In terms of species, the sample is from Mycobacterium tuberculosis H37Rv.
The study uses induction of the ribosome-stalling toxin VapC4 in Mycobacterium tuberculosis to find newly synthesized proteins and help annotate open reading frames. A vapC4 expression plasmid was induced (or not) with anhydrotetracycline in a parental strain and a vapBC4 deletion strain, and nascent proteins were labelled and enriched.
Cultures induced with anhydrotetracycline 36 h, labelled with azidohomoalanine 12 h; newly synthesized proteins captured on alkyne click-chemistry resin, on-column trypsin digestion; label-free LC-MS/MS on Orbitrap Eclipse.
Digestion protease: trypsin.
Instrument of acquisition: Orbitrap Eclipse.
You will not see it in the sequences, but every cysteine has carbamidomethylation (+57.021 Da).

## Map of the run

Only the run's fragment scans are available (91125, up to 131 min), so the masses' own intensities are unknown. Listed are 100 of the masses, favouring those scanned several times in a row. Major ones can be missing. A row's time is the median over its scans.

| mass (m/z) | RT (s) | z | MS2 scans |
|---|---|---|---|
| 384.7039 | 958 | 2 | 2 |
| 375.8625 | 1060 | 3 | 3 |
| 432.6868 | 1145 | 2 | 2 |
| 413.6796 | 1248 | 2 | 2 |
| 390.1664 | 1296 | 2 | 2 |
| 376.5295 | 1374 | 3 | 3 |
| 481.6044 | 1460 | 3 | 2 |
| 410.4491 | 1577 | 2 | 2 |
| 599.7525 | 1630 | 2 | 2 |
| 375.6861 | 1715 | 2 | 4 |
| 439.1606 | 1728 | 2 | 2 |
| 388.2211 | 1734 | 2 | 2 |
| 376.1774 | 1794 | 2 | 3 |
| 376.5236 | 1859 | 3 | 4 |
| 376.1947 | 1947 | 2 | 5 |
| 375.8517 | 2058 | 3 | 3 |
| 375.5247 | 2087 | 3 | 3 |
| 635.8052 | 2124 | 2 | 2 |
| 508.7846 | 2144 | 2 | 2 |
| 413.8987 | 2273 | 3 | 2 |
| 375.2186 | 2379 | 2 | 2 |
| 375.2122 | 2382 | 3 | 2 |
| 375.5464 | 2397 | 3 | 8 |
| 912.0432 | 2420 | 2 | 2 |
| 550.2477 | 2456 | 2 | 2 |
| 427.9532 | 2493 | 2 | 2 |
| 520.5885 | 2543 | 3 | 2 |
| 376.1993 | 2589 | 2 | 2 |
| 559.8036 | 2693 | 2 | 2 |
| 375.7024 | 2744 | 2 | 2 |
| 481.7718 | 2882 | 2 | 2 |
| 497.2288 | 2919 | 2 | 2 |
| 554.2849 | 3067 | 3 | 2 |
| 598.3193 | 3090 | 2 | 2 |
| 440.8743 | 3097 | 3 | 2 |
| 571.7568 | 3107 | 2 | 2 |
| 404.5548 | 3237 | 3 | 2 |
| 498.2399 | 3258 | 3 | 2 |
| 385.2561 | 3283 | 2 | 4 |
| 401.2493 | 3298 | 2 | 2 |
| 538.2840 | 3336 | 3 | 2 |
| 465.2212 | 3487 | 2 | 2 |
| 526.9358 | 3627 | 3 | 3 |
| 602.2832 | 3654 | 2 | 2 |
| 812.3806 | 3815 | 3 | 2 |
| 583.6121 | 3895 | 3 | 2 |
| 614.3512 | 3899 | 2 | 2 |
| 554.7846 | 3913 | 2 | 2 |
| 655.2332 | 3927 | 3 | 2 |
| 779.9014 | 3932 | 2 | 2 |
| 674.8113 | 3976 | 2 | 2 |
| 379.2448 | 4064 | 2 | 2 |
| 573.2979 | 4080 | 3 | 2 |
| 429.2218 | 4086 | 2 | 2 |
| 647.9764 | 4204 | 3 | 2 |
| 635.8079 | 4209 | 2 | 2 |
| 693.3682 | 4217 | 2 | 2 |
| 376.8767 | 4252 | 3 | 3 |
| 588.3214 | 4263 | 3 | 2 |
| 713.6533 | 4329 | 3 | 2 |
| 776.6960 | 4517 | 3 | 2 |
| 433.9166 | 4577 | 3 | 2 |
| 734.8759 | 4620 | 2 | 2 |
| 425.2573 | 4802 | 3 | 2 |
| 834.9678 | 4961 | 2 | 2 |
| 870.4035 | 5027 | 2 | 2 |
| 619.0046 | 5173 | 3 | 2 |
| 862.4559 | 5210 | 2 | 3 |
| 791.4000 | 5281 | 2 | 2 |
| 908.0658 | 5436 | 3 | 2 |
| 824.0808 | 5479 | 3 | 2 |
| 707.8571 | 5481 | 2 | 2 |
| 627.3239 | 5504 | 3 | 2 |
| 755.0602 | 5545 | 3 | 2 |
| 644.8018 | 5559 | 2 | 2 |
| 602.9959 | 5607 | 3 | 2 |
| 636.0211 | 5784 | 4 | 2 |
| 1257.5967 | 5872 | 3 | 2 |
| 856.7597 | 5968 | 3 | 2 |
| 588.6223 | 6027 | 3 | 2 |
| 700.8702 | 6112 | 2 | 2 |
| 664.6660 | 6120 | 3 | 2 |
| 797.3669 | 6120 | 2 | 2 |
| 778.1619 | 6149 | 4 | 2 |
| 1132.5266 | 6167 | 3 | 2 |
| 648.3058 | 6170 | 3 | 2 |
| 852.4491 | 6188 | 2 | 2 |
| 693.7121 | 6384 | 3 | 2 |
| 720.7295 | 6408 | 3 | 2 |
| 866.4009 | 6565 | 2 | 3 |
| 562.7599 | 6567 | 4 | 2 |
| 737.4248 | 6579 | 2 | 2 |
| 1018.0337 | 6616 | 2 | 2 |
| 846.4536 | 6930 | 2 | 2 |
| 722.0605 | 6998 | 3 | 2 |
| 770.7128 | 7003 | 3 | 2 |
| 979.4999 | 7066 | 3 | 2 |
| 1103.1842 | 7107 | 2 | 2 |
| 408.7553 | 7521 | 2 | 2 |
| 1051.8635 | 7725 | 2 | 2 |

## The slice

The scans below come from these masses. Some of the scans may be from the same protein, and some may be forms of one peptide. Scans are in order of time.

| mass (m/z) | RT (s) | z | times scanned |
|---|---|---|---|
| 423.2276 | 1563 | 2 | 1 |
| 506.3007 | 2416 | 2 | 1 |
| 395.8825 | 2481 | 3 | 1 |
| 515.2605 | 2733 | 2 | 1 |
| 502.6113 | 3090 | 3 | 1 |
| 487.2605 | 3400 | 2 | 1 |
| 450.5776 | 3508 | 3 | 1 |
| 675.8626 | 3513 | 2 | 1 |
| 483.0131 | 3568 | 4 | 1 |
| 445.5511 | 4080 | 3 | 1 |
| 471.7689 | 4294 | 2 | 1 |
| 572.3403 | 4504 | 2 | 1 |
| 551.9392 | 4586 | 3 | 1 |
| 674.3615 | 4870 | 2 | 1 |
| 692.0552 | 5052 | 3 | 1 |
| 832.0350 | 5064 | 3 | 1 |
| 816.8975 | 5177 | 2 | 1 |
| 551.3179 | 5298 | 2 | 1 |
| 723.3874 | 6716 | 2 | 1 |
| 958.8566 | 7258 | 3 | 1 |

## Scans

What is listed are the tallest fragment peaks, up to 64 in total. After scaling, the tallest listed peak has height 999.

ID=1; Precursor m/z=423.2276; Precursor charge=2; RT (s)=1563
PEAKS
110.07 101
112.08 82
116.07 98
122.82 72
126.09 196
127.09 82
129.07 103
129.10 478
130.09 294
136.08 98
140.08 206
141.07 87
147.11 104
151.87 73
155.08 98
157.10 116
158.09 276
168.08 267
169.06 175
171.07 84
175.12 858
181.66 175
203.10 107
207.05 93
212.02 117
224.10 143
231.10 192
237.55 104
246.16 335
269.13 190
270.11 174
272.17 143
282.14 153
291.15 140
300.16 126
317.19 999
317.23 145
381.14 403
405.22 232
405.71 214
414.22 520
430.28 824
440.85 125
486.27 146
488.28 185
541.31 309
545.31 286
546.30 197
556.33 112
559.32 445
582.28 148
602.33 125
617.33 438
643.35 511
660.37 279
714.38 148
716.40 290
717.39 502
Fragment matches: 175.12 y1+ +R | 246.16 y2+ +A | 317.19 y3+ +A | 430.28 y4+ +L | 559.32 y5+ +E | 660.37 y6+ +T | 717.39 y7+ +G | 300.16 y3-NH3+ | 541.31 y5-H2O+ | 168.08 b2-H2O+ | 169.06 b2-NH3+ | 269.13 b3-H2O+ | 270.11 b3-NH3+ | 582.28 b6-H2O+ | 158.09 a2+ | 414.22 prec-H2O++ | 203.10 internal TE-CO | 231.10 internal TE
Interpretation: QGTELAAR - almost certain, 99%
Source protein: Probable NADPH dependent 2,4-dienoyl-CoA reductase FadH (2,4-dienoyl coenzyme A reductase) (4-enoyl-CoA reductase) (fadH, O50431)

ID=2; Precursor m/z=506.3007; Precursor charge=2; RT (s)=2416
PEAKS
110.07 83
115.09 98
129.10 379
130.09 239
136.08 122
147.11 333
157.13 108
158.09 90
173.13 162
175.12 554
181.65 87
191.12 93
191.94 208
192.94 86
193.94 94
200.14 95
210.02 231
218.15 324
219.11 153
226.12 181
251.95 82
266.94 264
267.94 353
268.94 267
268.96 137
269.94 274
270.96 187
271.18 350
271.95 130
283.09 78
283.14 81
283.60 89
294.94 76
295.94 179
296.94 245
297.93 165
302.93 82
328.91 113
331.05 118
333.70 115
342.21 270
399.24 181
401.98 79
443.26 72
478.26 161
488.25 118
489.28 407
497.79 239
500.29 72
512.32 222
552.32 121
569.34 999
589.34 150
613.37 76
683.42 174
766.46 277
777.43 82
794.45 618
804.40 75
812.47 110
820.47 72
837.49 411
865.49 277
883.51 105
Fragment matches: 147.11 y1+ +K | 218.15 y2+ +A | 443.26 y4+ +PQ | 500.29 y5+ +G | 613.37 y6+ +L | 399.24 b3+ +RLE | 512.32 b4+ +L | 569.34 b5+ +G | 333.70 b6++ +P | 794.45 b7+ +Q | 865.49 b8+ +A | 129.10 y1-H2O+ | 130.09 y1-NH3+ | 200.14 y2-H2O+ | 777.43 b7-NH3+ | 766.46 a7+ | 837.49 a8+ | 497.79 prec-NH3++ | 283.14 internal GPQ
Interpretation: RLELGPQAK - almost certain, 99%
Source protein: Probable enoyl-CoA hydratase EchA14 (echA14, P9WNN5)

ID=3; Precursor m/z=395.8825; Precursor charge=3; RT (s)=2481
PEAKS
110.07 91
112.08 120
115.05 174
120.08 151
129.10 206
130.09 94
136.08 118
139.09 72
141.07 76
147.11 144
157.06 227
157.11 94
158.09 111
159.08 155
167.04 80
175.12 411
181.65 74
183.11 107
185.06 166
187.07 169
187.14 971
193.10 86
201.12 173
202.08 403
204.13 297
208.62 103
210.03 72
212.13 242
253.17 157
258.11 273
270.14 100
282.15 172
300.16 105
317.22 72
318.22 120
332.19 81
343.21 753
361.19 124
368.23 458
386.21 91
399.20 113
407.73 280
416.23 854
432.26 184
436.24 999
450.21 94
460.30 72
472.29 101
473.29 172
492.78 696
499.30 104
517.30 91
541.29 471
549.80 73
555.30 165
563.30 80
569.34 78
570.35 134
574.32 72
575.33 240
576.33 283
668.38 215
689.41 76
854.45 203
Fragment matches: 175.12 y1+ +R | 416.23 y4+ +PGS | 208.62 y4++ | 343.21 y6++ +LR | 407.73 y7++ +E | 436.24 y8++ +G | 492.78 y9++ +L | 549.80 y10++ +N | 202.08 b2+ +SN | 157.11 y1-H2O+ | 158.09 y1-NH3+ | 399.20 y4-NH3+ | 555.30 y5-NH3+ | 668.38 y6-NH3+ | 854.45 y8-NH3+ | 541.29 y10-NH3++ | 185.06 b2-NH3+ | 159.08 internal GE-CO | 187.07 internal GE | 282.15 internal LGE-H2O | 300.16 internal LGE
Interpretation: SNLGELRPGSR - almost certain, 99%
Source protein: Riboflavin synthase (ribE, P9WK35)

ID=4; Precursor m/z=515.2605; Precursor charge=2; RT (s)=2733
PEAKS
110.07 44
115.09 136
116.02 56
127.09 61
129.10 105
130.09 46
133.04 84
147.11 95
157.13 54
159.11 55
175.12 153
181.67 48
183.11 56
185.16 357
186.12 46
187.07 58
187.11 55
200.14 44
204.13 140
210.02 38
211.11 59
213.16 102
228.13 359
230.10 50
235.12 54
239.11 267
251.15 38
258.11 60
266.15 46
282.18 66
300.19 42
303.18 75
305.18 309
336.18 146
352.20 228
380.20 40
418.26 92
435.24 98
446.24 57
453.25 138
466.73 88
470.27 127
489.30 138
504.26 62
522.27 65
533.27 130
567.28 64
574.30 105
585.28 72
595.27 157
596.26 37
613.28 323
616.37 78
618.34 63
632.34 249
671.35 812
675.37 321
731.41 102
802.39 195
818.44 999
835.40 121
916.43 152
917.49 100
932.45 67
Fragment matches: 175.12 y1+ +R | 446.24 y4+ +AAE | 574.30 y5+ +Q | 671.35 y6+ +P | 336.18 y6++ | 802.39 y7+ +M | 916.43 y8+ +N | 228.13 b2+ +IN | 211.11 b2-NH3+ | 200.14 a2+
Interpretation: INMPQAAER - almost certain, 99%
Source protein: Probable NADPH dependent 2,4-dienoyl-CoA reductase FadH (2,4-dienoyl coenzyme A reductase) (4-enoyl-CoA reductase) (fadH, O50431)
Probably co-isolated: THLTCPCGEAITGK (3+, m/z 515.58): 147.11 y1+ | 204.13 y2+ | 239.11 b2+ | 305.18 y3+ | 352.20 b3+ | 418.26 y4+ | 453.25 b4+ | 489.30 y5+ | 613.28 b5+ | 618.34 y6+ | 675.37 y7+ | 835.40 y8+ | 932.45 y9+

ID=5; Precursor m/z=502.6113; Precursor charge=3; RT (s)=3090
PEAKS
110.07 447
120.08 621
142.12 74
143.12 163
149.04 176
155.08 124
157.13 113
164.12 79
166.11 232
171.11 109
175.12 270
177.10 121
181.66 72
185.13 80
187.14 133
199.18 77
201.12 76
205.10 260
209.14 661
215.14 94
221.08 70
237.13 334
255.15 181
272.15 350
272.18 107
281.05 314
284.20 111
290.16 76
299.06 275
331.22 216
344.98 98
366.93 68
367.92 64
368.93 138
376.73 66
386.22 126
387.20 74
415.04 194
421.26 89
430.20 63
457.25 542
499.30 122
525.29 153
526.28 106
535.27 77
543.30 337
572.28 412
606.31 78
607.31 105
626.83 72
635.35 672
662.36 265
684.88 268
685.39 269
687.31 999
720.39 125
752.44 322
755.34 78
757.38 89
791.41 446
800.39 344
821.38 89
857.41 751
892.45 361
Fragment matches: 175.12 y1+ +R | 331.22 y2+ +R | 166.11 y2++ | 543.30 y4+ +PD | 272.15 y4++ | 635.35 y11++ | 684.88 y12++ +V | 237.13 b2+ +HV | 421.26 b4+ +AL | 525.29 y4-H2O+ | 526.28 y4-NH3+ | 755.34 y6-NH3+ | 626.83 y11-NH3++ | 290.16 b3-H2O+ | 209.14 a2+ | 284.20 internal VAL | 430.20 internal TVND | 110.07 immonium H | 685.39 y12++ iso1
Interpretation: HVALITVNDPDRR - almost certain, 99%
Source protein: Probable enoyl-CoA hydratase EchA14 (echA14, P9WNN5)
Probably co-isolated: FGLDDGQPR (2+, m/z 502.74): 205.10 b2+ | 457.25 y4+ | 572.28 y5+ | 687.31 y6+ | 800.39 y7+ | 857.41 y8+

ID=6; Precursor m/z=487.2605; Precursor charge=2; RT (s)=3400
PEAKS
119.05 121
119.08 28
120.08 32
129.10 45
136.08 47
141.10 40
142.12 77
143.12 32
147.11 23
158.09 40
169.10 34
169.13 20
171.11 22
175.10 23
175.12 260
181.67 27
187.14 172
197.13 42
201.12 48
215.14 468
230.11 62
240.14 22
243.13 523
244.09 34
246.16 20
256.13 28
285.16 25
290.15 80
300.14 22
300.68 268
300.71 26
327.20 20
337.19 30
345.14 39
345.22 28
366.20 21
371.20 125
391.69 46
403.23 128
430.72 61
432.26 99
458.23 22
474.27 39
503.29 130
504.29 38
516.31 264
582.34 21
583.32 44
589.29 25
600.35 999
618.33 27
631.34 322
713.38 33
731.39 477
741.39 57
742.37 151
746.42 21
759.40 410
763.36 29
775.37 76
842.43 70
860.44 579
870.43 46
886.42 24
Fragment matches: 175.12 y1+ +R | 246.16 y2+ +A | 345.22 y3+ +V | 432.26 y4+ +S | 503.29 y5+ +A | 600.35 y6+ +P | 300.68 y6++ | 731.39 y7+ +M | 366.20 y7++ | 430.72 y8++ +E | 243.13 b2+ +IE | 158.09 y1-NH3+ | 582.34 y6-H2O+ | 583.32 y6-NH3+ | 713.38 y7-H2O+ | 215.14 a2+ | 141.10 internal PA-CO | 143.12 internal VA-CO | 169.10 internal PA | 171.11 internal VA | 256.13 internal PAS | 300.14 internal MPA
Interpretation: IEMPASVAR - almost certain, 99%
Source protein: Riboflavin synthase (ribE, P9WK35)
Probably co-isolated: ITQDLLDR (2+, m/z 487.27): 290.15 y2+ | 403.23 y3+ | 458.23 b4+ | 516.31 y4+ | 631.34 y5+ | 759.40 y6+

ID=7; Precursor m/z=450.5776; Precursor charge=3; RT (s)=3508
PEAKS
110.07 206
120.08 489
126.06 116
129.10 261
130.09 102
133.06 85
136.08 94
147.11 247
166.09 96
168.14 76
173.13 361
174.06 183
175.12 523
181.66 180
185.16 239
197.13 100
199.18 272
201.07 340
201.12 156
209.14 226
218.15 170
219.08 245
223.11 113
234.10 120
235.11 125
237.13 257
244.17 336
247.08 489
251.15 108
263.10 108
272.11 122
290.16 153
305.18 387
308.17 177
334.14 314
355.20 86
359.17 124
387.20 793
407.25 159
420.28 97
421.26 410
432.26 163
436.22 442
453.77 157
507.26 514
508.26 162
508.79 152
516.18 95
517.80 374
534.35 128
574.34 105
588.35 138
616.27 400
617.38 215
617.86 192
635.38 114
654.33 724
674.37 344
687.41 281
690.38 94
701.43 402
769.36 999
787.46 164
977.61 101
Compared with scan 5, this peptide measures about 156.10 Da lighter. The peaks in common include that scan's b2+, b4+ and y1+. Moved by the same mass: that scan's y4+ to 387.20 (y3+ here).
Fragment matches: 175.12 y1+ +R | 387.20 y3+ +PD | 616.27 y5+ +ND | 237.13 b2+ +HV | 308.17 b3+ +A | 421.26 b4+ +L | 534.35 b5+ +I | 635.38 b6+ +T | 290.16 b3-H2O+ | 617.38 b6-H2O+ | 209.14 a2+ | 110.07 immonium H
Interpretation: HVALITVNDPDR - almost certain, 99%
Source protein: Probable enoyl-CoA hydratase EchA14 (echA14, P9WNN5)
Probably co-isolated: MDFAMSAK (2+, m/z 450.70): 147.11 y1+ | 218.15 y2+ | 247.08 b2+ | 305.18 y3+ | 436.22 y4+ | 507.26 y5+ | 654.33 y6+ | 769.36 y7+

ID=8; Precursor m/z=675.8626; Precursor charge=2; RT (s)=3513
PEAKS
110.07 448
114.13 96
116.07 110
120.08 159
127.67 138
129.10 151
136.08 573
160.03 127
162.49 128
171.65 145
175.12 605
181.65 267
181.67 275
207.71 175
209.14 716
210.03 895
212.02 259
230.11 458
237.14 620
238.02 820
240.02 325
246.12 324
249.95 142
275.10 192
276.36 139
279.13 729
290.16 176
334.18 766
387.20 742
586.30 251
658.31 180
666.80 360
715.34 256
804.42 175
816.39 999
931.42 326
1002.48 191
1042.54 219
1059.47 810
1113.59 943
Fragment matches: 175.12 y1+ +R | 387.20 y3+ +PD | 715.34 y6+ +VND | 816.39 y7+ +T | 1042.54 y9+ +LI | 1113.59 y10+ +A | 237.14 b2+ +HV | 290.16 b3-H2O+ | 209.14 a2+ | 110.07 immonium H
Interpretation: HVALITVNDPDR at M+1 - almost certain, 99%
Source protein: Probable enoyl-CoA hydratase EchA14 (echA14, P9WNN5)

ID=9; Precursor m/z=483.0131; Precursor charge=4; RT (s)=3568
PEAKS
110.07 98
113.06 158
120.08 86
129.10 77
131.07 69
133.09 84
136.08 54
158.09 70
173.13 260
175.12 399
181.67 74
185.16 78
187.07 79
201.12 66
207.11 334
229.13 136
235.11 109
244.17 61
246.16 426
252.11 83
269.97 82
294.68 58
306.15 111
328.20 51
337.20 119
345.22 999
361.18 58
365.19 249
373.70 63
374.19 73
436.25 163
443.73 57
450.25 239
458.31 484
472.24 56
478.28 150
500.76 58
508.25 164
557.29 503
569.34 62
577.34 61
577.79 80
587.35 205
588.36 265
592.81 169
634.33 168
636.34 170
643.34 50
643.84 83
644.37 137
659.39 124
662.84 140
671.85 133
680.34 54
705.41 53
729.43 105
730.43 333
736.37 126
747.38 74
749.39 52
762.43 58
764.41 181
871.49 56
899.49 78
Fragment matches: 175.12 y1+ +R | 246.16 y2+ +A | 345.22 y3+ +V | 458.31 y4+ +I | 587.35 y5+ +E | 644.37 y6+ +G | 365.19 b4+ | 478.28 b5+ +I | 577.34 b6+ +V | 705.41 b7+ +Q | 762.43 b8+ +G | 899.49 b9+ +H | 450.25 b9++ | 557.29 b11++ +VD | 592.81 b12++ +A | 643.34 b13++ +T | 671.85 b14++ +G | 736.37 b15++ +E | 158.09 y1-NH3+ | 229.13 y2-NH3+ | 328.20 y3-NH3+ | 569.34 y5-H2O+ | 634.33 b13-H2O++ | 662.84 b14-H2O++ | 337.20 a4+ | 871.49 a9+ | 187.07 internal DA | 252.11 internal GGH | 110.07 immonium H
Interpretation: LGGHIVQGHVDATGEIVAR - almost certain, 99%
Source protein: Riboflavin synthase (ribE, P9WK35)

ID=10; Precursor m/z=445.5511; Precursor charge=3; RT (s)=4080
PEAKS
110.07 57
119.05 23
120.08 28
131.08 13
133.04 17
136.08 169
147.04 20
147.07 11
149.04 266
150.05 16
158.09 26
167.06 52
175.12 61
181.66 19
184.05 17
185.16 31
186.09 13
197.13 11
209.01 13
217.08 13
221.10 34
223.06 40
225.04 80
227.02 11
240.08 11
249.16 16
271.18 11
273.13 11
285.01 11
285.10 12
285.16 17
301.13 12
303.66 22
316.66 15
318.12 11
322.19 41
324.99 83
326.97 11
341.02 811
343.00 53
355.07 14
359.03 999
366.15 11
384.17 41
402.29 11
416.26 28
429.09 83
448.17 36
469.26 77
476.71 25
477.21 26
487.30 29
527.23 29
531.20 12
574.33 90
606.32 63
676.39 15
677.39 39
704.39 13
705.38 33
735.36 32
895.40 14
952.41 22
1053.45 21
Fragment matches: 175.12 y1+ +R | 416.26 y3+ +QL | 487.30 y4+ +A | 574.33 y5+ +S | 186.09 b2+ +NA | 285.16 b3+ +V | 271.18 y2-NH3+ | 158.09 a2+
Interpretation: NAVTDEMSAQLR - highly likely, 90%
Source protein: Probable enoyl-CoA hydratase EchA14 (echA14, P9WNN5)

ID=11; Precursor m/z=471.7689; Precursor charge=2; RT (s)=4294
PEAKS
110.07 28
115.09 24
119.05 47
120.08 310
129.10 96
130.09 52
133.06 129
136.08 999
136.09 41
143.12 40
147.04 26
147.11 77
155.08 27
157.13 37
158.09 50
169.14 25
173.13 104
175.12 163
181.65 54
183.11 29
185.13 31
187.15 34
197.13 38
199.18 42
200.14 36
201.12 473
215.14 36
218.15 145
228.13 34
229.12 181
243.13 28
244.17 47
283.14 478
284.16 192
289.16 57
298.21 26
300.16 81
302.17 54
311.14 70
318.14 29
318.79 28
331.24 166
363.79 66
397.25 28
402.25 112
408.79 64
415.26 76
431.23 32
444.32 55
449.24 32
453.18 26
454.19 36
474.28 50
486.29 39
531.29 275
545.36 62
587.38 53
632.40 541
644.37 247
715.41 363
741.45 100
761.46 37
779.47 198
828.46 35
Fragment matches: 147.11 y1+ +K | 218.15 y2+ +A | 331.24 y3+ +L | 444.32 y4+ +I | 545.36 y5+ +T | 632.40 y6+ +S | 779.47 y7+ +F | 311.14 b2+ +YF | 129.10 y1-H2O+ | 130.09 y1-NH3+ | 200.14 y2-H2O+ | 201.12 y2-NH3+ | 761.46 y7-H2O+ | 283.14 a2+ | 157.13 internal LA-CO | 185.13 internal LA | 187.15 internal TI-CO | 197.13 internal TI-H2O | 215.14 internal TI | 284.16 internal STI-H2O | 298.21 internal ILA | 302.17 internal STI | 415.26 internal STIL | 449.24 internal FSTI | 120.08 immonium F | 136.08 immonium Y
Interpretation: YFSTILAK - almost certain, 99%
Source protein: Probable NADPH dependent 2,4-dienoyl-CoA reductase FadH (2,4-dienoyl coenzyme A reductase) (4-enoyl-CoA reductase) (fadH, O50431)

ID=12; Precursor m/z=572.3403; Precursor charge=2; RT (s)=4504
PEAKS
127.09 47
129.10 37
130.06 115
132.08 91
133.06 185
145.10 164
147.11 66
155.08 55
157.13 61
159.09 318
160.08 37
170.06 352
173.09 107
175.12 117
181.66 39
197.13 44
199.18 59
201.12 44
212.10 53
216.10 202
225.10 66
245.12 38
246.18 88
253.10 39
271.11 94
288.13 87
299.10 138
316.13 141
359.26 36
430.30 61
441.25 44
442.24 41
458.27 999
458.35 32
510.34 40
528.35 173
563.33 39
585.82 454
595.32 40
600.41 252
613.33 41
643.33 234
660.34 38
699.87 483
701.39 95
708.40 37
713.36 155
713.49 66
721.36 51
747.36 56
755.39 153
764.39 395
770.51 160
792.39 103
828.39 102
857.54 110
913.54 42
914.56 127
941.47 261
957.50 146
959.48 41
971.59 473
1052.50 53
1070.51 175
Fragment matches: 147.11 y1+ +K | 246.18 y2+ +V | 359.26 y3+ +I | 430.30 y4+ +A | 600.41 y6+ +GL | 713.49 y7+ +L | 770.51 y8+ +G | 857.54 y9+ +S | 914.56 y10+ +G | 971.59 y11+ +G | 173.09 b2+ +AT | 129.10 y1-H2O+ | 155.08 b2-H2O+ | 212.10 b3-H2O+ | 145.10 a2+ | 563.33 prec-H2O++
Interpretation: ATGGSGLGLAIVK - almost certain, 99%
Source protein: Sensor-like histidine kinase SenX3 (senX3, P9WGK5)

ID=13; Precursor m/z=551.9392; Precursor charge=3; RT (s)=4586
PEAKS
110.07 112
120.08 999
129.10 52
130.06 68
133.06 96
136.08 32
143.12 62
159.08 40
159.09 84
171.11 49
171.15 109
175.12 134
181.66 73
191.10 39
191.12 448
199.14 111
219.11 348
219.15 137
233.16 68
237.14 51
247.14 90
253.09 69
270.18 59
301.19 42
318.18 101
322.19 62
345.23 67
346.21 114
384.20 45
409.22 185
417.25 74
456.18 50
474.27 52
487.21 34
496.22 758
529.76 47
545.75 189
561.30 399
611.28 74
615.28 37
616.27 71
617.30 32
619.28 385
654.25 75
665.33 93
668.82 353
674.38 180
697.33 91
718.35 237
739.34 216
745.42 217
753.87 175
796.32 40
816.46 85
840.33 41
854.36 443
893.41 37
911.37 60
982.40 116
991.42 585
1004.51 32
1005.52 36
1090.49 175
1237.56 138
Fragment matches: 175.12 y1+ +R | 409.22 y3+ +YA | 611.28 y5+ +SD | 739.34 y6+ +Q | 854.36 y7+ +D | 991.42 y8+ +H | 496.22 y8++ | 1090.49 y9+ +V | 545.75 y9++ | 1237.56 y10+ +F | 619.28 y10++ | 668.82 y11++ +V | 718.35 y12++ +V | 753.87 y13++ +A | 219.11 b2+ +FA | 318.18 b3+ +V | 417.25 b4+ +V | 487.21 y8-H2O++ | 191.12 a2+ | 143.12 internal AV-CO | 171.11 internal AV | 171.15 internal VV-CO | 199.14 internal VV | 219.15 internal VF-CO | 237.14 internal VH | 247.14 internal VF | 253.09 internal HD | 270.18 internal AVV | 346.21 internal VVF | 384.20 internal FVH | 110.07 immonium H | 120.08 immonium F | 136.08 immonium Y
Interpretation: FAVVFVHDQSDYAR - almost certain, 99%
Source protein: Sensor-like histidine kinase SenX3 (senX3, P9WGK5)
Probably co-isolated: GQHDSEWAAISEVAR (3+, m/z 552.60): 345.23 y3+ | 474.27 y4+ | 561.30 y5+ | 654.25 b6+ | 674.38 y6+ | 745.42 y7+ | 816.46 y8+ | 840.33 b7+ | 911.37 b8+ | 982.40 b9+

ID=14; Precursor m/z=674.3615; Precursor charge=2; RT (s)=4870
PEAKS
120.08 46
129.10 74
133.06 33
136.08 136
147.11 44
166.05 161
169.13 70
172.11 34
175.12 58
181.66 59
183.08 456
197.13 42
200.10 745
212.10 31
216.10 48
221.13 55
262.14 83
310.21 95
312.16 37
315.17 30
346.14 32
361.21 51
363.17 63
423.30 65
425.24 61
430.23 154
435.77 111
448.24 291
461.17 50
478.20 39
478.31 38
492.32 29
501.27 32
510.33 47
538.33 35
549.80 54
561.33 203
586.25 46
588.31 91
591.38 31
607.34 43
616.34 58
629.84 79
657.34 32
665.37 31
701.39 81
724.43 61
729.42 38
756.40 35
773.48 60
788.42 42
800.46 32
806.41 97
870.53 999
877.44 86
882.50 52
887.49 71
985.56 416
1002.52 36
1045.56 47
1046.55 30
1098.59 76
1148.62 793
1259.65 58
Fragment matches: 147.11 y1+ +K | 262.14 y2+ +D | 361.21 y3+ +V | 448.24 y4+ +S | 561.33 y5+ +L | 773.48 y7+ +VL | 870.53 y8+ +P | 435.77 y8++ | 985.56 y9+ +D | 1148.62 y10+ +Y | 200.10 b2+ +AQ | 363.17 b3+ +Y | 478.20 b4+ +D | 129.10 y1-H2O+ | 430.23 y4-H2O+ | 1259.65 y11-NH3+ | 629.84 y11-H2O++ | 183.08 b2-NH3+ | 346.14 b3-NH3+ | 461.17 b4-NH3+ | 172.11 a2+ | 169.13 internal PV-CO | 197.13 internal PV | 310.21 internal PVL | 312.16 internal DPV | 423.30 internal PVLL | 425.24 internal DPVL | 510.33 internal PVLLS | 136.08 immonium Y
Interpretation: AQYDPVLLSVDK - almost certain, 99%
Source protein: Probable enoyl-CoA hydratase EchA14 (echA14, P9WNN5)

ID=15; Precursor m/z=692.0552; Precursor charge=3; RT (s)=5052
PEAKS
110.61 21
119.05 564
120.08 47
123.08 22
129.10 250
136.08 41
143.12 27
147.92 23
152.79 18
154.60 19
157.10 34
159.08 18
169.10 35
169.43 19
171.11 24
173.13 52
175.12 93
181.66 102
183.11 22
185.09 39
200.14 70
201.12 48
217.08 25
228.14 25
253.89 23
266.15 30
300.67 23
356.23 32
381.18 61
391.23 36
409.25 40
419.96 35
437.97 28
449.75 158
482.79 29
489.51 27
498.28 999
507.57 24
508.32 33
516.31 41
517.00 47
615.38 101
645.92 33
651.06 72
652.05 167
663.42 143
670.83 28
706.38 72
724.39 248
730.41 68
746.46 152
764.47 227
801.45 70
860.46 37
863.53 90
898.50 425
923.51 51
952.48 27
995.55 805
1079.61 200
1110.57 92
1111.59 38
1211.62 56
Fragment matches: 175.12 y1+ +R | 516.31 y4+ +VIE | 615.38 y5+ +V | 730.41 y6+ +D | 801.45 y7+ +A | 898.50 y8+ +P | 449.75 y8++ | 995.55 y9+ +P | 498.28 y9++ | 1110.57 y10+ +D | 1211.62 y11+ +T | 706.38 y13++ +TV | 157.10 b2+ +GV | 228.14 b3+ +A | 356.23 b4+ +K | 663.42 b7+ +PPI | 764.47 b8+ +T | 863.53 b9+ +V | 482.79 b10++ +T | 1079.61 b11+ +D | 746.46 b8-H2O+ | 129.10 a2+ | 200.14 a3+ | 143.12 internal VA-CO | 169.10 internal PA | 171.11 internal VA | 173.13 internal TV-CO | 183.11 internal TV-H2O | 201.12 internal TV | 217.08 internal TD | 266.15 internal PPA | 409.25 internal PPIT
Interpretation: GVAKPPITVTDPPADVVIER - almost certain, 99%
Source protein: Conserved protein (Rv1215c, O05316)

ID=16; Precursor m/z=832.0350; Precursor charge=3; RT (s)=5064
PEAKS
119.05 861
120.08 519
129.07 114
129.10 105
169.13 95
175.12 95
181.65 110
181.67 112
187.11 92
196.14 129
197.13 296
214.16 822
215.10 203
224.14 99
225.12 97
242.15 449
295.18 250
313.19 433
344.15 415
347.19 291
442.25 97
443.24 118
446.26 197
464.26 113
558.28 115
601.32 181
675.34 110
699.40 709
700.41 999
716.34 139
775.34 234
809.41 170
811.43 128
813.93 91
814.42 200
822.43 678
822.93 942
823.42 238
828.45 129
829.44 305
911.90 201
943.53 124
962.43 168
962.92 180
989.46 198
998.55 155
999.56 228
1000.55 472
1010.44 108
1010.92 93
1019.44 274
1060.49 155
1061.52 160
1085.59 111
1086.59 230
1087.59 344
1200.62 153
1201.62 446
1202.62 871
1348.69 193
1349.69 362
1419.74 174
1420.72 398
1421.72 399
Fragment matches: 175.12 y1+ +R | 464.26 y4+ +AFA | 601.32 y5+ +H | 716.34 y6+ +D | 829.44 y7+ +L | 989.46 y8+ +C | 1060.49 y9+ +A | 775.34 y13++ | 911.90 y15++ +CI | 962.43 y16++ +T | 1019.44 y17++ +N | 215.10 b2+ +VD | 344.15 b3+ +E | 811.43 y7-H2O+ | 1010.44 y17-H2O++ | 1010.92 y17-NH3++ | 187.11 a2+ | 120.08 immonium F
Interpretation: VDEINTCISCNQACLDHAFAR - almost certain, 99%
Source protein: Probable NADPH dependent 2,4-dienoyl-CoA reductase FadH (2,4-dienoyl coenzyme A reductase) (4-enoyl-CoA reductase) (fadH, O50431)

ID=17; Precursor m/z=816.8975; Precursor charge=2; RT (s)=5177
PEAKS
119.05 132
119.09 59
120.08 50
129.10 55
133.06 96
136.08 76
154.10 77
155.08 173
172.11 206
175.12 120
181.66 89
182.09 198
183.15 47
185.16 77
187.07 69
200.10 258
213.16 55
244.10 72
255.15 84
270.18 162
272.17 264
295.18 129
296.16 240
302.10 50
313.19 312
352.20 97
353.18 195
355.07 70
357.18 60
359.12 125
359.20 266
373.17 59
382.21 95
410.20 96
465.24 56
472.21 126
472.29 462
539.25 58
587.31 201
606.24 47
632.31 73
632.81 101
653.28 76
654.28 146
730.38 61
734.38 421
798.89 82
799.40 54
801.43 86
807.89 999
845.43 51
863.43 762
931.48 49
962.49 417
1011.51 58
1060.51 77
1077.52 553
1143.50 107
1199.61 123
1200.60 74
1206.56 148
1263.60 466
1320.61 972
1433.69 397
Fragment matches: 175.12 y1+ +R | 272.17 y2+ +P | 359.20 y3+ +S | 472.29 y4+ +L | 587.31 y5+ +D | 734.38 y6+ +F | 863.43 y7+ +E | 962.49 y8+ +V | 1077.52 y9+ +D | 1206.56 y10+ +E | 1263.60 y11+ +G | 1320.61 y12+ +G | 1433.69 y13+ +L | 200.10 b2+ +QA | 313.19 b3+ +L | 255.15 y2-NH3+ | 182.09 b2-H2O+ | 295.18 b3-H2O+ | 296.16 b3-NH3+ | 352.20 b4-H2O+ | 353.18 b4-NH3+ | 410.20 b5-NH3+ | 539.25 b6-NH3+ | 653.28 b7-H2O+ | 1143.50 b11-H2O+ | 172.11 a2+ | 807.89 prec-H2O++ | 187.07 internal GE | 244.10 internal GGE | 302.10 internal GED | 357.18 internal LGGE | 359.12 internal GGED | 120.08 immonium F
Interpretation: QALGGEDVEFDLSPR - almost certain, 99%
Source protein: Sensor-like histidine kinase SenX3 (senX3, P9WGK5)

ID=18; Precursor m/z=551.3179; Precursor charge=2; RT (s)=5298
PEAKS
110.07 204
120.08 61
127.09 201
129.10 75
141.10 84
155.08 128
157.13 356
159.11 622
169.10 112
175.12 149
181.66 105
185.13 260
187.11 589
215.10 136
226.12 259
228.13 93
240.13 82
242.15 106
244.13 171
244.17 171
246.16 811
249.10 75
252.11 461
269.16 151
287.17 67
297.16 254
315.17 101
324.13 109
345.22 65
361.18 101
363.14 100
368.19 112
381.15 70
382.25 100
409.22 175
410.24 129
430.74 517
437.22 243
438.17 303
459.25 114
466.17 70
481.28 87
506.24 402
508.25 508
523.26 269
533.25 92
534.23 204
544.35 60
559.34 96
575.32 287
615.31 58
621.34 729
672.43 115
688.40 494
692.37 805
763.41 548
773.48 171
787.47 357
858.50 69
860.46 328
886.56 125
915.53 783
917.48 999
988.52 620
Fragment matches: 175.12 y1+ +R | 246.16 y2+ +A | 575.32 y5+ +SEL | 688.40 y6+ +I | 787.47 y7+ +V | 858.50 y8+ +A | 915.53 y9+ +G | 187.11 b2+ +SV | 244.13 b3+ +G | 315.17 b4+ +A | 169.10 b2-H2O+ | 226.12 b3-H2O+ | 297.16 b4-H2O+ | 159.11 a2+ | 287.17 a4+ | 228.13 internal VGA
Interpretation: SVGAVISELAR - almost certain, 99%
Source protein: Antitoxin VapB39 (vapB39, P9WJ23)
Probably co-isolated: IAGPAALFDAR (2+, m/z 551.31): 185.13 b2+ | 242.15 b3+ | 361.18 y3+ | 410.24 b5+ | 481.28 b6+ | 508.25 y4+ | 621.34 y5+ | 692.37 y6+ | 763.41 y7+ | 860.46 y8+ | 917.48 y9+ | 988.52 y10+

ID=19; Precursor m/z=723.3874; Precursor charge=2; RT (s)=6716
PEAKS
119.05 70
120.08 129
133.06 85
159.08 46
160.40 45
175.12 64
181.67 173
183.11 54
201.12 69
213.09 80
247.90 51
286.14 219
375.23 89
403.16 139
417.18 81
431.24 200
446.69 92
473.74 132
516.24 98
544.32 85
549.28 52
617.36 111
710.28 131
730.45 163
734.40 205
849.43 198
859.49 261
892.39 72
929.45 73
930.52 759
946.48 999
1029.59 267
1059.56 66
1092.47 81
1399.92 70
Fragment matches: 175.12 y1+ +R | 375.23 y3+ +LS | 617.36 y5+ +IE | 730.45 y6+ +L | 859.49 y7+ +E | 930.52 y8+ +A | 1029.59 y9+ +V | 286.14 b3+ +LGD | 417.18 b4+ +M | 516.24 b5+ +V | 403.16 internal GDMV
Interpretation: LGDMVAELIELSR - almost certain, 99%
Source protein: Sensor-like histidine kinase SenX3 (senX3, P9WGK5)

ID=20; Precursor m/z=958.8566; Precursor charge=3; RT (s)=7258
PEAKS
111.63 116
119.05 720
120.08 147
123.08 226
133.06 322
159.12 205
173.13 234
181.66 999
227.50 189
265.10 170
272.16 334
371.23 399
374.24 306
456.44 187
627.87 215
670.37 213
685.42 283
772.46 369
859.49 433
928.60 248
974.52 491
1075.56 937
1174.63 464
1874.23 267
Fragment matches: 374.24 y3+ +NLK | 685.42 y6+ +PTL | 772.46 y7+ +S | 859.49 y8+ +S | 974.52 y9+ +D | 1075.56 y10+ +T | 1174.63 y11+ +V | 272.16 b3+ +TVA | 371.23 b4+ +V | 173.13 a2+ | 120.08 immonium F
Interpretation: TVAVVGAGGIGFDVTELLVTDSSPTLNLK at M+1 - highly likely, 90%
Source protein: Probable NADPH dependent 2,4-dienoyl-CoA reductase FadH (2,4-dienoyl coenzyme A reductase) (4-enoyl-CoA reductase) (fadH, O50431)

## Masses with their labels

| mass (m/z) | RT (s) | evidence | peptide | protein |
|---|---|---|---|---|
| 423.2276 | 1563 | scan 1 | QGTELAAR | fadH |
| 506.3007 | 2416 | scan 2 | RLELGPQAK | echA14 |
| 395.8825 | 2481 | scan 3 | SNLGELRPGSR | ribE |
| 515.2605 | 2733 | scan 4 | INMPQAAER | fadH |
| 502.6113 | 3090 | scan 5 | HVALITVNDPDRR | echA14 |
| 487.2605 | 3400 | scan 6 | IEMPASVAR | ribE |
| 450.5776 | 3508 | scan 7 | HVALITVNDPDR | echA14 |
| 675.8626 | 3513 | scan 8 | HVALITVNDPDR at M+1 | echA14 |
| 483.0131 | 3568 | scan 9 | LGGHIVQGHVDATGEIVAR | ribE |
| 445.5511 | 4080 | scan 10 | NAVTDEMSAQLR | echA14 |
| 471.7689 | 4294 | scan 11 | YFSTILAK | fadH |
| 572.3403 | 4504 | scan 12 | ATGGSGLGLAIVK | senX3 |
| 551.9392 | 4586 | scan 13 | FAVVFVHDQSDYAR | senX3 |
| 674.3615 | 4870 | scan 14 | AQYDPVLLSVDK | echA14 |
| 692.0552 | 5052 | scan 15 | GVAKPPITVTDPPADVVIER | Conserved protein (O05316) |
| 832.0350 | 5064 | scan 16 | VDEINTCISCNQACLDHAFAR | fadH |
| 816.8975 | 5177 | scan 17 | QALGGEDVEFDLSPR | senX3 |
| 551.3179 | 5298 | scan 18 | SVGAVISELAR | vapB39 |
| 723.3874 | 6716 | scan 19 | LGDMVAELIELSR | senX3 |
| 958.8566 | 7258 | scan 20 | TVAVVGAGGIGFDVTELLVTDSSPTLNLK at M+1 | fadH |

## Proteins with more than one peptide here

- Scans 1, 4, 11, 16 and 20: 5 peptides of Probable NADPH dependent 2,4-dienoyl-CoA reductase FadH (2,4-dienoyl coenzyme A reductase) (4-enoyl-CoA reductase) (fadH, O50431). These scans cover residues 292-300, 331-351, 433-440, 499-527 and 666-673 of its 674 residues.
- Scans 2, 5, 7, 8, 10 and 14: 5 peptides of Probable enoyl-CoA hydratase EchA14 (echA14, P9WNN5). These scans cover residues 2-38 and 231-239 of its 256 residues.
- Scans 3, 6 and 9: 3 peptides of Riboflavin synthase (ribE, P9WK35). These scans cover residues 71-81, 94-112 and 123-131 of its 201 residues.
- Scans 12, 13, 17 and 19: 4 peptides of Sensor-like histidine kinase SenX3 (senX3, P9WGK5). These scans cover residues 100-114, 140-153, 207-219 and 338-350 of its 410 residues.